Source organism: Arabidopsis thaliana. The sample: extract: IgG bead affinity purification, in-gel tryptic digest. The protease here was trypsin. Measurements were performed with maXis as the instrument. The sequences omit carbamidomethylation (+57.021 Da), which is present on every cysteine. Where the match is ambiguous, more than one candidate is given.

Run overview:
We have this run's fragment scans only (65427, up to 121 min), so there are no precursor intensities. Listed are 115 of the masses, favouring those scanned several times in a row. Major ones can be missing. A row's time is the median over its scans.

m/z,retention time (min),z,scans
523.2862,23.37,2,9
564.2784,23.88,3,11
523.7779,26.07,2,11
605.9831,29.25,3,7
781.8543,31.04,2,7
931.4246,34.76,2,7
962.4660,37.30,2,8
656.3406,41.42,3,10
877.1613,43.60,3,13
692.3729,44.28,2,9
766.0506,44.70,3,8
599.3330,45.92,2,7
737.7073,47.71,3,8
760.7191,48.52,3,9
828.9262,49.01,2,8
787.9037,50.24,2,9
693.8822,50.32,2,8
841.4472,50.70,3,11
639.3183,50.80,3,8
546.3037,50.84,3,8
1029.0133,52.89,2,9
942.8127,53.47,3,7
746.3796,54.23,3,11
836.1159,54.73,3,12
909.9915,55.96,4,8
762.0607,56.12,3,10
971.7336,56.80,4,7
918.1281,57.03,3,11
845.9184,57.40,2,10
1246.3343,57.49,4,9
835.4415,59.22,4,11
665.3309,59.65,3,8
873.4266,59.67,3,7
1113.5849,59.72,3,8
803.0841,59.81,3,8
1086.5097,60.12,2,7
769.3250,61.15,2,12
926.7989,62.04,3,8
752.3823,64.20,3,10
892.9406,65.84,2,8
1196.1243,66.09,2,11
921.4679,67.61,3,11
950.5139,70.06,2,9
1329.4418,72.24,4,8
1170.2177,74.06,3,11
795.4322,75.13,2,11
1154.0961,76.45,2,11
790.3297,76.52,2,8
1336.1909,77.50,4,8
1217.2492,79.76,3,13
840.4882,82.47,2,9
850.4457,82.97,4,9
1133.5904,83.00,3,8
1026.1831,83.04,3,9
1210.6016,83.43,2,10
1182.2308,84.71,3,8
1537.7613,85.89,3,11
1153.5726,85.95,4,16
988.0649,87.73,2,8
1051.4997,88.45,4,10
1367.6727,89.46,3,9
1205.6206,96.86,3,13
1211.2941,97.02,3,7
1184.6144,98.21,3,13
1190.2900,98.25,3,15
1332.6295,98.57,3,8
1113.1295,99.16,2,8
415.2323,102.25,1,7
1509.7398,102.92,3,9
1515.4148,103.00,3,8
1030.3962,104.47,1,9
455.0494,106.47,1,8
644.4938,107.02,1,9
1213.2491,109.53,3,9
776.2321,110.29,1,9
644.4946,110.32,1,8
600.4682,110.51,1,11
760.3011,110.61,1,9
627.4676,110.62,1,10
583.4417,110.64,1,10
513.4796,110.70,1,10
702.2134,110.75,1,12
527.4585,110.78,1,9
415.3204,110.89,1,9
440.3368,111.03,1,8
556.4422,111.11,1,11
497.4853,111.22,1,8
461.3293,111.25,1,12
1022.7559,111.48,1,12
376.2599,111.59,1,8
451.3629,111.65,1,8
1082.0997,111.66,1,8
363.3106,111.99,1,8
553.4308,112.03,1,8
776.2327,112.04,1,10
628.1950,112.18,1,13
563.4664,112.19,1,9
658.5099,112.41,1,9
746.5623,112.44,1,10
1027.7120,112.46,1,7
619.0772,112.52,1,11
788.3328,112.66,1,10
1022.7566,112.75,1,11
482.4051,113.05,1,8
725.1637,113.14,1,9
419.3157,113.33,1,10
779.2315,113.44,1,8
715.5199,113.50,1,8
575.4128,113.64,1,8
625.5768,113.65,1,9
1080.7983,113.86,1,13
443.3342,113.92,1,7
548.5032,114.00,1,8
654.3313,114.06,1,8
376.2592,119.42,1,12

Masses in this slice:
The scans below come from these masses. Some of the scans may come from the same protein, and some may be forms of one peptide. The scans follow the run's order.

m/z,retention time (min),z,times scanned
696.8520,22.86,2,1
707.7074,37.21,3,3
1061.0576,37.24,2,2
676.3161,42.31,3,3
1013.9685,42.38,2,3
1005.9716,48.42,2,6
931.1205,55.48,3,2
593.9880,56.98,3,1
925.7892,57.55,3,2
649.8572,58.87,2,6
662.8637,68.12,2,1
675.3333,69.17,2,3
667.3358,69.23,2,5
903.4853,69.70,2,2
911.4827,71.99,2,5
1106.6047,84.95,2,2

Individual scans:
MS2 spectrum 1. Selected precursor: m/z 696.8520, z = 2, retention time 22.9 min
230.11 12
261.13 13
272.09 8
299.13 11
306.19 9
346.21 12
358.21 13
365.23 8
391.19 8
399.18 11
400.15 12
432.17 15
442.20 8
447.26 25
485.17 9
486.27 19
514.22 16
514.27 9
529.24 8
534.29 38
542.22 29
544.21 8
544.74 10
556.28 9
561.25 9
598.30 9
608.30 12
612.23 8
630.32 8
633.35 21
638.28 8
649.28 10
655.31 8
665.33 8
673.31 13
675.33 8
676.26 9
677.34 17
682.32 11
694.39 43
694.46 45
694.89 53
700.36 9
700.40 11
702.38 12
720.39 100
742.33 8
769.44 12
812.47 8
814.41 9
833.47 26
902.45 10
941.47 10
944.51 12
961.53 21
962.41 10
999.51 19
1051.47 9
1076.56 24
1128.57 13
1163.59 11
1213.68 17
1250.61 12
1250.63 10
What it could be:
1) AASSDQLSVSTQAK, probability 0.99
Marked peaks: b3 at 230.11; b4-H2O at 299.13; y3 at 346.21; b5 at 432.17; y4 at 447.26; y5 at 534.29; b6-H2O at 542.22; y6 at 633.35; b7-H2O at 655.31; b7 at 673.31; y7-H2O at 702.38; y7 at 720.39; b8-H2O at 742.33; y8 at 833.47; y9-NH3 at 944.51; y9 at 961.53; y10 at 1076.56; y11 at 1163.59; y12 at 1250.63

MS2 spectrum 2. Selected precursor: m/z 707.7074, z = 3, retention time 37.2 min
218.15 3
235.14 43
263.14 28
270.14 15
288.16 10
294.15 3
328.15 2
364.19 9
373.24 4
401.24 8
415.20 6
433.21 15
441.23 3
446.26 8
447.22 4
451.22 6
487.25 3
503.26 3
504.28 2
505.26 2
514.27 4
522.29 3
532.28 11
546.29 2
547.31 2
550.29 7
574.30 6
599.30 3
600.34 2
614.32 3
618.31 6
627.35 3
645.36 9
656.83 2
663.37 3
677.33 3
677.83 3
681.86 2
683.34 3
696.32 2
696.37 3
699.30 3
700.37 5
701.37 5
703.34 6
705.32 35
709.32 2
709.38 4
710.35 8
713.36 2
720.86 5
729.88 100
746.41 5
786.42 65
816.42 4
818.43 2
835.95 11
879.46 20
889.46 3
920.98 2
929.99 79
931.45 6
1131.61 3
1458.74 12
What it could be:
1) YVTSVLPTEGQSLKGDEVAK, probability 0.99
Marked peaks: y2 at 218.15; a2 at 235.14; b2 at 263.14; int VTS-H2O at 270.14; int VTS at 288.16; int PTE at 328.15; b3 at 364.19; int TSVL at 401.24; b4-H2O at 433.21; int LPTE at 441.23; y4 at 446.26; b4 at 451.22; a5 at 522.29; b5-H2O at 532.28; b5 at 550.29; y6 at 618.31; b6-H2O at 645.36; b6 at 663.37; y14-H2O^2 at 720.86; y14^2 at 729.88; y7 at 746.41; y15^2 at 786.42; y16^2 at 835.95; y17^2 at 879.46; y18-H2O^2 at 920.98; y18^2 at 929.99; y11 at 1131.61; y14 at 1458.74

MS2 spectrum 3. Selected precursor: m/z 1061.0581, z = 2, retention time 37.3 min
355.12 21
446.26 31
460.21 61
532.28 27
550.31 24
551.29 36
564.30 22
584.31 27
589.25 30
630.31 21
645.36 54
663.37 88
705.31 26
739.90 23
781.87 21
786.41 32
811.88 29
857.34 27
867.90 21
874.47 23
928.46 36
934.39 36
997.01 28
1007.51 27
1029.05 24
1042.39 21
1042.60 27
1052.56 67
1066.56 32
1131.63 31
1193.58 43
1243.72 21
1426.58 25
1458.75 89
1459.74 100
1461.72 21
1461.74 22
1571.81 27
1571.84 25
Same neutral mass as scan 2, in a different charge state and at about the same time. Recurring here: scan 2's b6, y4, y14 and y15^2.
What it could be:
1) YVTSVLPTEGQSLKGDEVAK, probability 0.60
2) something else, probability 0.40
Marked peaks: y4 at 446.26; b5-H2O at 532.28; b6-H2O at 645.36; b6 at 663.37; y15^2 at 786.41; y14 at 1458.75; y15 at 1571.84

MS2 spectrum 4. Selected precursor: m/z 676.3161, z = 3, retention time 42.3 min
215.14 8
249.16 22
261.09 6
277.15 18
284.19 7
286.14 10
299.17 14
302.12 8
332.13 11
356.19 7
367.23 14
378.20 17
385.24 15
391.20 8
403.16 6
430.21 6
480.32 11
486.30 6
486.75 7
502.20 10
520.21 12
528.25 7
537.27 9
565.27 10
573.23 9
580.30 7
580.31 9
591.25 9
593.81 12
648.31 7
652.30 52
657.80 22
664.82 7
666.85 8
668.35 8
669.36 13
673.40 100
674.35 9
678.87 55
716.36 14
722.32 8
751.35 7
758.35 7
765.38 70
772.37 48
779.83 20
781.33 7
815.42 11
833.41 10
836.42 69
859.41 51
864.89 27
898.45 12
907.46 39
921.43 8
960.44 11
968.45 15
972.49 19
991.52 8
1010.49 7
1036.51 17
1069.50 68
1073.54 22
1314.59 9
What it could be:
1) NALGIDEPDAAAMHM[Oxidation]EIGR, probability 0.75
2) NALGIDEPDAAAM[Oxidation]HMEIGR, probability 0.15
Marked peaks (best match): b3 at 299.17; b4 at 356.19; y12^2 at 657.80; y13^2 at 722.32; y6 at 758.35; y14^2 at 779.83; y16^2 at 864.89; y17^2 at 921.43; y8 at 960.44; y12 at 1314.59

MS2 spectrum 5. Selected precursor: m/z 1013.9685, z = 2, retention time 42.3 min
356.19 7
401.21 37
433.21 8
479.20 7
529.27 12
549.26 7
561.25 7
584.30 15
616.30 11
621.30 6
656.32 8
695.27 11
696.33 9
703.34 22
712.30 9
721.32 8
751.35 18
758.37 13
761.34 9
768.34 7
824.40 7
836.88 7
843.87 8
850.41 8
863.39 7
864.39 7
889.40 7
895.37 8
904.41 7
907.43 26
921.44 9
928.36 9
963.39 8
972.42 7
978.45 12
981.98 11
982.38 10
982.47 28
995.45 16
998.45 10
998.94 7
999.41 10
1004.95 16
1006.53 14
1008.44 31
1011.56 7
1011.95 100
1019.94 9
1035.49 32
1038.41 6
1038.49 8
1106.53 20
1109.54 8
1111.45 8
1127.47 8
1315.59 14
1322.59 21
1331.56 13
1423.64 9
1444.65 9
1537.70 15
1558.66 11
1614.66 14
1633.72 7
What it could be:
1) NALGIDEPDAAAMHM[Oxidation]EIGR, probability 0.90
Marked peaks: b4 at 356.19; b6 at 584.30; y5 at 621.30; y6 at 758.37; b15-H2O^2 at 768.34; y7 at 889.40; y17^2 at 921.44; b10-H2O at 978.45; p-CH4SO^2 at 981.98; y14 at 1558.66

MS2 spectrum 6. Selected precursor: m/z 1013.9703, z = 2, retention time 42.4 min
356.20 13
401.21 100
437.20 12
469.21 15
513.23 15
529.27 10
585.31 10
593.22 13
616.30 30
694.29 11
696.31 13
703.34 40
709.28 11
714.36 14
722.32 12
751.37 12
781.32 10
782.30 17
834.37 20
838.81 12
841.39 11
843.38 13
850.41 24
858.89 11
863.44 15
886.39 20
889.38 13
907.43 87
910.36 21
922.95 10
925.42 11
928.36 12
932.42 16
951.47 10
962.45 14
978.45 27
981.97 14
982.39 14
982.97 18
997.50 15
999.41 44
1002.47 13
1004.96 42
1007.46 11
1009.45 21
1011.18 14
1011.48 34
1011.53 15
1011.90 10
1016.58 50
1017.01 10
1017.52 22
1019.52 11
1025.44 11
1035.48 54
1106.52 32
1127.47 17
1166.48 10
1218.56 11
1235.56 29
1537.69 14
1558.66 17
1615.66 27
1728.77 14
What it could be:
1) NALGIDEPDAAAM[Oxidation]HMEIGR, probability 0.65
2) NALGIDEPDAAAMHM[Oxidation]EIGR, probability 0.25
Marked peaks (best match): b4 at 356.20; b7-NH3 at 696.31; y13^2 at 722.32; b17-H2O^2 at 889.38; b9-H2O at 907.43; b9 at 925.42; b10-H2O at 978.45; p-CH4SO^2 at 981.97; p-H2O^2 at 1004.96; y14 at 1558.66; y16 at 1728.77

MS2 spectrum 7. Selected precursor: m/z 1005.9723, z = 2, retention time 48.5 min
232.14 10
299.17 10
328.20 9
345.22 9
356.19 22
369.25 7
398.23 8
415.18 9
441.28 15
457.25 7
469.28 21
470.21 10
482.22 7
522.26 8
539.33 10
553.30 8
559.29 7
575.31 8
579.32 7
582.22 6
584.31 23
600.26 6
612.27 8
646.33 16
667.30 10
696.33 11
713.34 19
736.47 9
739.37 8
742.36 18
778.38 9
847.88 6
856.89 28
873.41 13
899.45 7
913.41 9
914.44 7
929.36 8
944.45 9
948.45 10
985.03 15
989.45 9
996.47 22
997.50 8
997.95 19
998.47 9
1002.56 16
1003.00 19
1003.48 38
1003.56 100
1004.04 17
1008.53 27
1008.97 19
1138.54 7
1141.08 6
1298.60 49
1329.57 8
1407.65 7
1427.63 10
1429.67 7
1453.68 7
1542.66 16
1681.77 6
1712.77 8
Against scan 5, the neutral mass is about 15.99 Da lighter. Recurring here: scan 5's b4 and b6. Shifted by that mass: scan 5's y6 to 742.36, y7 to 873.41, y14 to 1542.66.
What it could be:
1) NALGIDEPDAAAMHMEIGR, probability 0.99
Marked peaks: y2 at 232.14; b3 at 299.17; y3-NH3 at 328.20; b4 at 356.19; a5 at 441.28; y4-NH3 at 457.25; b5 at 469.28; b6 at 584.31; b7-NH3 at 696.33; b7 at 713.34; y6 at 742.36; y16-H2O^2 at 847.88; y16^2 at 856.89; y7 at 873.41; y17^2 at 913.41; y8 at 944.45; b10 at 996.47; y9-NH3 at 998.47; b12 at 1138.54; y12 at 1298.60; y13 at 1427.63; y14 at 1542.66; y16 at 1712.77

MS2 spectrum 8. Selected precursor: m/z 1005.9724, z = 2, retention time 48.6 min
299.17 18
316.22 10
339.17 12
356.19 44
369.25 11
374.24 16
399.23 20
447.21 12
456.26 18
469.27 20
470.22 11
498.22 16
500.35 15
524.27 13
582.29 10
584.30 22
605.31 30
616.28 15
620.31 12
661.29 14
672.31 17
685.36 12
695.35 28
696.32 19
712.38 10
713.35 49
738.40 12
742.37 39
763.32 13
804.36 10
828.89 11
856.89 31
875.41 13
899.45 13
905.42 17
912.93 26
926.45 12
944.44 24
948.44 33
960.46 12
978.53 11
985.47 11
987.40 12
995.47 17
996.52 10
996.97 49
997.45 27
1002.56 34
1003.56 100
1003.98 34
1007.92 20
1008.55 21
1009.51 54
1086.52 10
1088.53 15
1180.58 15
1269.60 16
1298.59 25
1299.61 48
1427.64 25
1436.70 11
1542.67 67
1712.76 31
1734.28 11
Same precursor as scan 7 and at about the same time. Recurring here: scan 7's b7, y6, y8, y12, y13, y14, y16 and y16^2.
What it could be:
1) NALGIDEPDAAAMHMEIGR, probability 0.99
Marked peaks: b3 at 299.17; b4-NH3 at 339.17; b4 at 356.19; int LGID at 399.23; y4-H2O at 456.26; b5 at 469.27; b6 at 584.30; y5 at 605.31; b7-H2O at 695.35; b7-NH3 at 696.32; b7 at 713.35; y6 at 742.37; y14-NH3^2 at 763.32; y16^2 at 856.89; y8-H2O at 926.45; y8 at 944.44; p-H2O^2 at 996.97; p-NH3^2 at 997.45; y10 at 1086.52; b13 at 1269.60; y12 at 1298.59; y13 at 1427.64; y14 at 1542.67; y16 at 1712.76

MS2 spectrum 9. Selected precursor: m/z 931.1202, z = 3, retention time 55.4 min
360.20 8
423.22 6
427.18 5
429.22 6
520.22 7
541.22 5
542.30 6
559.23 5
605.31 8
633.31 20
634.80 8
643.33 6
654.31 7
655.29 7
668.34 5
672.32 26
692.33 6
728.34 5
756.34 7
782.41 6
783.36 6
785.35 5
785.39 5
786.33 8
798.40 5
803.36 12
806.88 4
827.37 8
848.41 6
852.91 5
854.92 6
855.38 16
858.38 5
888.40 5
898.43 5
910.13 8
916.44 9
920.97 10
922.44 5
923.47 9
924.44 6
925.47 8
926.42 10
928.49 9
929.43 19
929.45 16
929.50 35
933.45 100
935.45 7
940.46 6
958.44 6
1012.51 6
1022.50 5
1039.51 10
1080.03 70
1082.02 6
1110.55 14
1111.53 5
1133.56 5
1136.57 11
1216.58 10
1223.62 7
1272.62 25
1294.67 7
What it could be:
1) VM[Oxidation]LCIPQQTVETAHAEICGTIFEK, probability 0.90
Marked peaks: b3 at 360.20; y3 at 423.22; b4 at 520.22; a5 at 605.31; b5 at 633.31; b15^2 at 848.41; y15^2 at 852.91; y18-H2O^2 at 1022.50; y19^2 at 1080.03; y20^2 at 1136.57; y21^2 at 1216.58

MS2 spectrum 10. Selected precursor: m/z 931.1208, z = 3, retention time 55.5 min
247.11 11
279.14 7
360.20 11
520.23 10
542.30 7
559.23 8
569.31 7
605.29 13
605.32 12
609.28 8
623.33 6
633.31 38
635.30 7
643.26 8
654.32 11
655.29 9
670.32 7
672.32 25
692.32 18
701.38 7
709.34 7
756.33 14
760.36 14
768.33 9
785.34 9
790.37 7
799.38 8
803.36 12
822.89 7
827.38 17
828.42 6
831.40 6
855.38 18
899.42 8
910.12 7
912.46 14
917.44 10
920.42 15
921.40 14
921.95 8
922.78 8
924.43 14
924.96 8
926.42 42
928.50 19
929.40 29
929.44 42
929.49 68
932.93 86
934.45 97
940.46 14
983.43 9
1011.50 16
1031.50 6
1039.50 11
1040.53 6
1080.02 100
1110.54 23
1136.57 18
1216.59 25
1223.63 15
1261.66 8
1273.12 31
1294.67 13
Same precursor as scan 9 and at about the same time. Recurring here: that scan's b3, b4, b5, y19^2, y20^2 and y21^2.
What it could be:
1) VM[Oxidation]LCIPQQTVETAHAEICGTIFEK, probability 0.60
2) something else, probability 0.40
Marked peaks: b2 at 247.11; b3 at 360.20; b4 at 520.23; b5-CH4SO at 569.31; a5 at 605.32; b5 at 633.31; y18^2 at 1031.50; y19^2 at 1080.02; y20^2 at 1136.57; y21^2 at 1216.59; y22^2 at 1273.12

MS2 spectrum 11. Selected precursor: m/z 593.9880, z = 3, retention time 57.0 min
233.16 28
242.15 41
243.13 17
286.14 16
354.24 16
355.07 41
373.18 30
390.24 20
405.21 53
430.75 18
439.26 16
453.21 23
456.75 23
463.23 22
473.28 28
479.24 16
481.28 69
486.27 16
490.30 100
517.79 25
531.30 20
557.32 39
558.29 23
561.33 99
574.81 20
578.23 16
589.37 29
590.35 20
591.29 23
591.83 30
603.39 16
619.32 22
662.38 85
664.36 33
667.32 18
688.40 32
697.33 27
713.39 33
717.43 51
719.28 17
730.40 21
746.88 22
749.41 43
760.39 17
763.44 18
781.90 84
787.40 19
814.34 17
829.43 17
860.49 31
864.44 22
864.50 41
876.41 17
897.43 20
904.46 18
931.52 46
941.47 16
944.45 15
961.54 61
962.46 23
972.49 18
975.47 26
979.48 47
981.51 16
What it could be:
1) LQYLLGIDDSTATTLR, probability 0.99
Marked peaks: b2 at 242.15; int YLL at 390.24; b3 at 405.21; y4-NH3 at 473.28; y4 at 490.30; y5 at 561.33; y6 at 662.38; b6 at 688.40; y7 at 749.41; y8 at 864.44; y9 at 979.48

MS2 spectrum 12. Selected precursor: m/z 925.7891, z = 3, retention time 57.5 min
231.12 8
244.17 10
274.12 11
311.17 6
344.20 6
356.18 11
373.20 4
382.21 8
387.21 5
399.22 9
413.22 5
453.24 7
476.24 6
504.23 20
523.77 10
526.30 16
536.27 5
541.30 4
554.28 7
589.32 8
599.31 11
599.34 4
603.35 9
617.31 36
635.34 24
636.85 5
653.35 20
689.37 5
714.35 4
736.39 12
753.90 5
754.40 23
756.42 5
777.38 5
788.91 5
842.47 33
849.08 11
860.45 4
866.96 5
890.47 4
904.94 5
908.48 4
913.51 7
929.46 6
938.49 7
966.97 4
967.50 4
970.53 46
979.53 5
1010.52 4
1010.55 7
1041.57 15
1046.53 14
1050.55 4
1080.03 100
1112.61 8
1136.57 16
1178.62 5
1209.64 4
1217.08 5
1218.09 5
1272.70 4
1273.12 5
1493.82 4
Against scan 9, the neutral mass is about 15.99 Da lighter. Shared peaks include that scan's y19^2 and y20^2. Shifted by that mass: that scan's b3 to 344.20, b4 to 504.23, b5 to 617.31.
What it could be:
1) VMLCIPQQTVETAHAEICGTIFEK, probability 0.60
2) something else, probability 0.40
Marked peaks: b2 at 231.12; b3 at 344.20; int LCI at 387.21; a4 at 476.24; b4 at 504.23; a5 at 589.32; b5-H2O at 599.31; b5 at 617.31; y22^3 at 849.08; b16^2 at 904.94; y8 at 967.50; y19^2 at 1080.03; y20^2 at 1136.57; y22^2 at 1273.12

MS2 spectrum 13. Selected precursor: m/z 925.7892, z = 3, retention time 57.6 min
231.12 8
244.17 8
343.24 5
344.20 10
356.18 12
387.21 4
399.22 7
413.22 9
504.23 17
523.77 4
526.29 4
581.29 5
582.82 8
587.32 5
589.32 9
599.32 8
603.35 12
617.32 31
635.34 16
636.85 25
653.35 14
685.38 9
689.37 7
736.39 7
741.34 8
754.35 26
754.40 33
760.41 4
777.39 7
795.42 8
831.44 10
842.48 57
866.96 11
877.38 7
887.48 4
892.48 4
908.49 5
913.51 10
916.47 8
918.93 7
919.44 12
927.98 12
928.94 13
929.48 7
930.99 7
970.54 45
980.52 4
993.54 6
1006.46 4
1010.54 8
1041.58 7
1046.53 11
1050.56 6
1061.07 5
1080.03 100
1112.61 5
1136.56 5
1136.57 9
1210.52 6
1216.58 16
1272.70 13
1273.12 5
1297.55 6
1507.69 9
Relative to scan 9, this peptide measures about 15.99 Da lighter. Recurring here: scan 9's y19^2, y20^2 and y21^2. Shifted by that mass: scan 9's b3 to 344.20, b4 to 504.23, b5 to 617.32.
What it could be:
1) VMLCIPQQTVETAHAEICGTIFEK, probability 0.60
2) something else, probability 0.40
Marked peaks: b2 at 231.12; b3 at 344.20; int LCI at 387.21; b4 at 504.23; a5 at 589.32; b5 at 617.32; y19^2 at 1080.03; y20^2 at 1136.57; y21^2 at 1216.58; y22^2 at 1273.12

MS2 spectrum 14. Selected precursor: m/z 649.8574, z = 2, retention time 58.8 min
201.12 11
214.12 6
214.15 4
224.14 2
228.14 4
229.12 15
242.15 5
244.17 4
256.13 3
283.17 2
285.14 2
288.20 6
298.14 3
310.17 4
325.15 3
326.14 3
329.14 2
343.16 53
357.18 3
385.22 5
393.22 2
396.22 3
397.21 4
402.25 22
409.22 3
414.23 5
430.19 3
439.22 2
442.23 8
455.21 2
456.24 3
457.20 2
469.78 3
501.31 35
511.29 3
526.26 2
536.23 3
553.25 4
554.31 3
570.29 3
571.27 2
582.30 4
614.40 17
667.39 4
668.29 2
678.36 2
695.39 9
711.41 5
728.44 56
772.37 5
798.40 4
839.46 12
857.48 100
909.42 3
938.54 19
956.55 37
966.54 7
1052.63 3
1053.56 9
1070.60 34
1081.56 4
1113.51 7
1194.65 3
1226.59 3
What it could be:
1) DINVENLVNLR, probability 0.99
Marked peaks: a2 at 201.12; int NV at 214.12; int IN at 228.14; b2 at 229.12; y2 at 288.20; b3-H2O at 325.15; b3-NH3 at 326.14; b3 at 343.16; int ENL at 357.18; y3-NH3 at 385.22; y3 at 402.25; a4 at 414.23; b4 at 442.23; int INVE at 456.24; y8-H2O^2 at 469.78; y4 at 501.31; b5 at 571.27; y5 at 614.40; b6-NH3 at 668.29; y6-NH3 at 711.41; y6 at 728.44; b7 at 798.40; y7-H2O at 839.46; y7 at 857.48; y8-H2O at 938.54; y8 at 956.55; y9-NH3 at 1053.56; y9 at 1070.60

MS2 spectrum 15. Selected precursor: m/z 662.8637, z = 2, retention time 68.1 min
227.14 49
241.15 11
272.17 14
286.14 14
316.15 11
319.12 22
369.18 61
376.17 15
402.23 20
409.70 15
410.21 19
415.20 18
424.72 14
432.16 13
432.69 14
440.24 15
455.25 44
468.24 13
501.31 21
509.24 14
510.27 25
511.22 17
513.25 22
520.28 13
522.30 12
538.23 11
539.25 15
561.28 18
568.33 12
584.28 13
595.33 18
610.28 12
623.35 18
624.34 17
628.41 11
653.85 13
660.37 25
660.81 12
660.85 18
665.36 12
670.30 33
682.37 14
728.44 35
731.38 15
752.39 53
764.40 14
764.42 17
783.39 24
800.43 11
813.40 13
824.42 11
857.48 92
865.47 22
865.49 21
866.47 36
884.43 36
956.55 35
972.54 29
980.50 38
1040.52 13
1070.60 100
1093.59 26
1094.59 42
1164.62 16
Relative to scan 14, this peptide measures about 26.01 Da heavier. Shared peaks include scan 14's y4, y6, y7, y8 and y9. Shifted by that mass: that scan's b3 to 369.18, b4 to 468.24, b7 to 824.42.
What it could be:
1) [Delta:H(2)C(2)]-DINVENLVNLR, probability 0.85
2) something else, probability 0.15
Marked peaks: a2 at 227.14; b3 at 369.18; b4 at 468.24; y4 at 501.31; p-H2O^2 at 653.85; y6 at 728.44; b7 at 824.42; y7 at 857.48; y8 at 956.55; y9 at 1070.60

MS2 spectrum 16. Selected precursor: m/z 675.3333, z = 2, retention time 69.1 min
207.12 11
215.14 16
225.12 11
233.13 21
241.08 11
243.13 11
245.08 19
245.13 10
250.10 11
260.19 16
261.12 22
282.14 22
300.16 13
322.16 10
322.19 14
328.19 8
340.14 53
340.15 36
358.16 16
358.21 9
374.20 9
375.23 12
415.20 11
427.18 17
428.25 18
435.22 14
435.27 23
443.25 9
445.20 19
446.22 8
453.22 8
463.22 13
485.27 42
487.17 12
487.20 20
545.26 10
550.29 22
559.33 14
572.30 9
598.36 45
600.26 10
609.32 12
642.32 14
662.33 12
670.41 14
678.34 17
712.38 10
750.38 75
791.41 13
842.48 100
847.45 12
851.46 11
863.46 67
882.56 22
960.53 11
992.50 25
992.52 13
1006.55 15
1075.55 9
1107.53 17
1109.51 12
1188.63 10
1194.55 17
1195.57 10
What it could be:
1) [Acetyl]-LSDELAEDLFR, probability 0.90
Marked peaks: a2 at 215.14; b2-H2O at 225.12; b2 at 243.13; y2 at 322.19; b3-H2O at 340.15; b3 at 358.16; y3 at 435.27; b4 at 487.20; y9-H2O^2 at 545.26; y4 at 550.29; y5-NH3 at 662.33; y6 at 750.38; y7 at 863.46; y8 at 992.50; y9 at 1107.53; y10 at 1194.55

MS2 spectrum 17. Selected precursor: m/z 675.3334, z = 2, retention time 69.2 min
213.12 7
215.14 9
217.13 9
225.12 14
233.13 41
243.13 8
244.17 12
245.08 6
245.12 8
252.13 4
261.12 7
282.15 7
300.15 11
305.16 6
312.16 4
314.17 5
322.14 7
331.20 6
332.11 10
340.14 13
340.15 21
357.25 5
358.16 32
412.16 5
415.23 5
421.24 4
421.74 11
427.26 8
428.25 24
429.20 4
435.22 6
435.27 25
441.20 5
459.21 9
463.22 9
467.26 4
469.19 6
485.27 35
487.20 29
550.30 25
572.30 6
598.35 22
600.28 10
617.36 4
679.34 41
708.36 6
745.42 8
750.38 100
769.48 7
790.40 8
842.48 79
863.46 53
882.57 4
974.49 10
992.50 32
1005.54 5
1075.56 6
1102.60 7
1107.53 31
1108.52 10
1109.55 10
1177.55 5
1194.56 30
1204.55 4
The same precursor as scan 16 and at about the same time. The peaks in common include scan 16's b4, y3, y4, y6, y7, y8, y9 and y10.
What it could be:
1) [Acetyl]-LSDELAEDLFR, probability 0.85
2) something else, probability 0.15
Marked peaks: a2 at 215.14; b2-H2O at 225.12; b2 at 243.13; int DE at 245.08; y2-NH3 at 305.16; int ELA at 314.17; int SDE at 332.11; b3-H2O at 340.15; b3 at 358.16; int DELA at 429.20; y3 at 435.27; a4 at 459.21; b4-H2O at 469.19; b4 at 487.20; y4 at 550.30; b5 at 600.28; y5 at 679.34; y6 at 750.38; y7 at 863.46; y8-H2O at 974.49; y8 at 992.50; y9 at 1107.53; y10 at 1194.56

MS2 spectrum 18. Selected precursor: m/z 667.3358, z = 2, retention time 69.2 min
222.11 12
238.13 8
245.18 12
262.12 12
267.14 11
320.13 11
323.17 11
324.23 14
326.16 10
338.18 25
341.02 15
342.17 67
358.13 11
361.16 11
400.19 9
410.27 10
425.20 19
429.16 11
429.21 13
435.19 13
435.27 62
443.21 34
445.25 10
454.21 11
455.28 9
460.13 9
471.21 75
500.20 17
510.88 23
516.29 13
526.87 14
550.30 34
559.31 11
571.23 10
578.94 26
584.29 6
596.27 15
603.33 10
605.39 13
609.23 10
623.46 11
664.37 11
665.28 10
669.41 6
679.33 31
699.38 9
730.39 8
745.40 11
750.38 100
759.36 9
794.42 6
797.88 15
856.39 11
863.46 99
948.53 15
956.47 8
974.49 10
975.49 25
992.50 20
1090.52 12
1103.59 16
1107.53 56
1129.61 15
Compared with scan 16, the neutral mass is about 16.00 Da lighter. Recurring here: scan 16's y3, y4, y6, y7, y8 and y9. Shifted by that mass: scan 16's b3 to 342.17, b4 to 471.21.
What it could be:
1) [Delta:H(2)C(2)]-LSDELAEDLFR, probability 0.90
Marked peaks: b3 at 342.17; y3 at 435.27; a4 at 443.21; b4 at 471.21; y4 at 550.30; b5 at 584.29; y5 at 679.33; y6 at 750.38; y7 at 863.46; y8-H2O at 974.49; y8-NH3 at 975.49; y8 at 992.50; y9-NH3 at 1090.52; y9 at 1107.53

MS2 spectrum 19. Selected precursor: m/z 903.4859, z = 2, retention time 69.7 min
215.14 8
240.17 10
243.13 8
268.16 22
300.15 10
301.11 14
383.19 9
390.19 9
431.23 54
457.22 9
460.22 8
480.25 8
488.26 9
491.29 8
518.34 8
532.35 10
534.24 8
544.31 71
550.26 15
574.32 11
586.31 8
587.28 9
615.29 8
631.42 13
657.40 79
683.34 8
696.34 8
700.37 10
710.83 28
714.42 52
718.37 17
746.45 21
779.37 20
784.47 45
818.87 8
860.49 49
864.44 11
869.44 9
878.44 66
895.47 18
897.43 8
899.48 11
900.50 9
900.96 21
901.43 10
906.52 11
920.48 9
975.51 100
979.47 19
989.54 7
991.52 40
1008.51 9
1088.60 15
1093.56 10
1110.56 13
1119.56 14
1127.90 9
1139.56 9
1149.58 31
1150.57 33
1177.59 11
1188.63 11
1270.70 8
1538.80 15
What it could be:
1) [Delta:H(2)C(2)]-LQYLLGIDDSTATTLR, probability 0.40
2) something else, probability 0.60
Marked peaks: a2 at 240.17; b2 at 268.16; b3 at 431.23; b4 at 544.31; b5 at 657.40; b6 at 714.42; y8 at 864.44; y9 at 979.47; y11 at 1149.58; y11 13C at 1150.57; y14 at 1538.80

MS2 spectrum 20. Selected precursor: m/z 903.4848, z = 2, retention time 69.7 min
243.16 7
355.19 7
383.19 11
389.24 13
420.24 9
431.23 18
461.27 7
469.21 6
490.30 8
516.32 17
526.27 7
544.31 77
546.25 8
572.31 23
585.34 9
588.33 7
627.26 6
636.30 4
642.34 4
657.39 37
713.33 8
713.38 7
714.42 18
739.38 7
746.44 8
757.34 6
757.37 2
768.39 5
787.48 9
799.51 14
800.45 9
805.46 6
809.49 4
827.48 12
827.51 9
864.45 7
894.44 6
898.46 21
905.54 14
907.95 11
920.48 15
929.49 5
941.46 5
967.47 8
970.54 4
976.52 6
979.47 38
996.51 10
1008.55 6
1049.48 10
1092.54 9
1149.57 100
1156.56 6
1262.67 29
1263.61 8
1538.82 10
Compared with scan 11, this peptide measures about 26.01 Da heavier. Recurring here: scan 11's y4, y8 and y9. Shifted by that mass: that scan's b3 to 431.23, b6 to 714.42.
What it could be:
1) [Delta:H(2)C(2)]-LQYLLGIDDSTATTLR, probability 0.90
Marked peaks: b3 at 431.23; y4 at 490.30; a4 at 516.32; b4 at 544.31; b5 at 657.39; b6 at 714.42; a7 at 799.51; b7-H2O at 809.49; b7 at 827.51; y8 at 864.45; y9 at 979.47; y10 at 1092.54; y11 at 1149.57; y12 at 1262.67; y14 at 1538.82

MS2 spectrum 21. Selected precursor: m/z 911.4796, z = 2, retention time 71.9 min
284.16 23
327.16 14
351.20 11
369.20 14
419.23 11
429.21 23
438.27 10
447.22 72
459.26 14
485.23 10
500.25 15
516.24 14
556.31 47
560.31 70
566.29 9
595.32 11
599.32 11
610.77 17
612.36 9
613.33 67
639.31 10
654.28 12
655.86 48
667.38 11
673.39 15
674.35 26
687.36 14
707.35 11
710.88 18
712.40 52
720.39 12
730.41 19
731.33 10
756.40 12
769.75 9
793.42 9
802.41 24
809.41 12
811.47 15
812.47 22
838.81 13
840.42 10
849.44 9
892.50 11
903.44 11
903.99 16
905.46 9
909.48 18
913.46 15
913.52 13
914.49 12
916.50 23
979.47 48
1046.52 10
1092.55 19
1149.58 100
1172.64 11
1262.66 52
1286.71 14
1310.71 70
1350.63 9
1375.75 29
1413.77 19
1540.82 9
What it could be:
1) [Acetyl]-LQYLLGIDDSTATTLR, probability 0.40
2) something else, probability 0.60
Marked peaks: b2 at 284.16; a3 at 419.23; b3-H2O at 429.21; b3 at 447.22; b4 at 560.31; b5 at 673.39; b6 at 730.41; y9 at 979.47; y10 at 1092.55; y11 at 1149.58; y12 at 1262.66; y13 at 1375.75

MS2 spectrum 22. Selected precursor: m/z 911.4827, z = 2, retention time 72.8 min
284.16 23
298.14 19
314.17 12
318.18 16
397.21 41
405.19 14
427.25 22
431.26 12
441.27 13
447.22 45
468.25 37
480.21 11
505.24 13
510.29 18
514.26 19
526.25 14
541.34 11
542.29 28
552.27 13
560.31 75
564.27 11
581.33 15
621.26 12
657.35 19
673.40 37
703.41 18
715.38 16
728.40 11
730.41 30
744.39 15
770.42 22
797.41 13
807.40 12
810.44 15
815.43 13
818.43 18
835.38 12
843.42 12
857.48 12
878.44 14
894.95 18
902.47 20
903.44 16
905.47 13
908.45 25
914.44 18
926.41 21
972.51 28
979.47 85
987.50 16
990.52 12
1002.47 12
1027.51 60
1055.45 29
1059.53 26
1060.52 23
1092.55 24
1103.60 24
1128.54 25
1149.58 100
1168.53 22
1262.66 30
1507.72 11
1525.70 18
What it could be:
1) [Acetyl]-LQYLLGIDDSTATTLR, probability 0.40
2) something else, probability 0.60
Marked peaks: b2 at 284.16; b3 at 447.22; b4-H2O at 542.29; b4 at 560.31; b5 at 673.40; b6 at 730.41; p-H2O^2 at 902.47; y9 at 979.47; y10 at 1092.55; y11 at 1149.58; y12 at 1262.66

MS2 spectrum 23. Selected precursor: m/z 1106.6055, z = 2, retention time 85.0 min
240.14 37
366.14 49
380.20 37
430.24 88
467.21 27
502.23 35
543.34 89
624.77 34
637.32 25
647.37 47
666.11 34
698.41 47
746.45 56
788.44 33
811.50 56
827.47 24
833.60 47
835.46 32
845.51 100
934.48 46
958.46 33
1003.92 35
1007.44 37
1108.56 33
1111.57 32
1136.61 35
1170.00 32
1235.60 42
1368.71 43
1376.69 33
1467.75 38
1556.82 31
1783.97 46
What it could be:
1) LVYVSALVFGDASSFLLPWK, probability 0.90
Marked peaks: y3 at 430.24; y4 at 543.34; b7 at 746.45; b8 at 845.51; b15 at 1556.82

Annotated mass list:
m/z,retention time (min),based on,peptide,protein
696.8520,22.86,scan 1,AASSDQLSVSTQAK,TIC110
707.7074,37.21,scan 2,YVTSVLPTEGQSLKGDEVAK,TIC110
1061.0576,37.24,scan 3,YVTSVLPTEGQSLKGDEVAK (uncertain),"TIC110, if the peptide is right"
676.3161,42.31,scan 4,NALGIDEPDAAAMHM[Oxidation]EIGR (site uncertain),TIC110
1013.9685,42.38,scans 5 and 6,NALGIDEPDAAAMHM[Oxidation]EIGR,TIC110
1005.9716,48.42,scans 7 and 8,NALGIDEPDAAAMHMEIGR,TIC110
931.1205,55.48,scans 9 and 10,VM[Oxidation]LCIPQQTVETAHAEICGTIFEK,a variant or close relative of TIC110
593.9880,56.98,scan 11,LQYLLGIDDSTATTLR,a variant or close relative of TIC110
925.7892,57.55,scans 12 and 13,VMLCIPQQTVETAHAEICGTIFEK (uncertain),"a variant or close relative of TIC110, if the peptide is right"
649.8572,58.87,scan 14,DINVENLVNLR,a variant or close relative of TIC110
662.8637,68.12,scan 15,[Delta:H(2)C(2)]-DINVENLVNLR,a variant or close relative of TIC110
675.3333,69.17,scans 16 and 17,[Acetyl]-LSDELAEDLFR,TIC110
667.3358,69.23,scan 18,[Delta:H(2)C(2)]-LSDELAEDLFR,TIC110
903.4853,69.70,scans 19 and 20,[Delta:H(2)C(2)]-LQYLLGIDDSTATTLR,a variant or close relative of TIC110
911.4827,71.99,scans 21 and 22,[Acetyl]-LQYLLGIDDSTATTLR (only a guess),"a variant or close relative of TIC110, if the peptide is right"
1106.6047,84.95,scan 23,LVYVSALVFGDASSFLLPWK,TIC110

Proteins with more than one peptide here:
- Scans 1, 2, 4, 5, 6, 7, 8, 9, 11, 14, 15, 16, 17, 18, 20 and 23: 8 peptides of Protein TIC110, chloroplastic (TIC110, Q8LPR9) or of its close relatives. Scans 3, 10, 12, 13, 19, 21 and 22 may belong here too.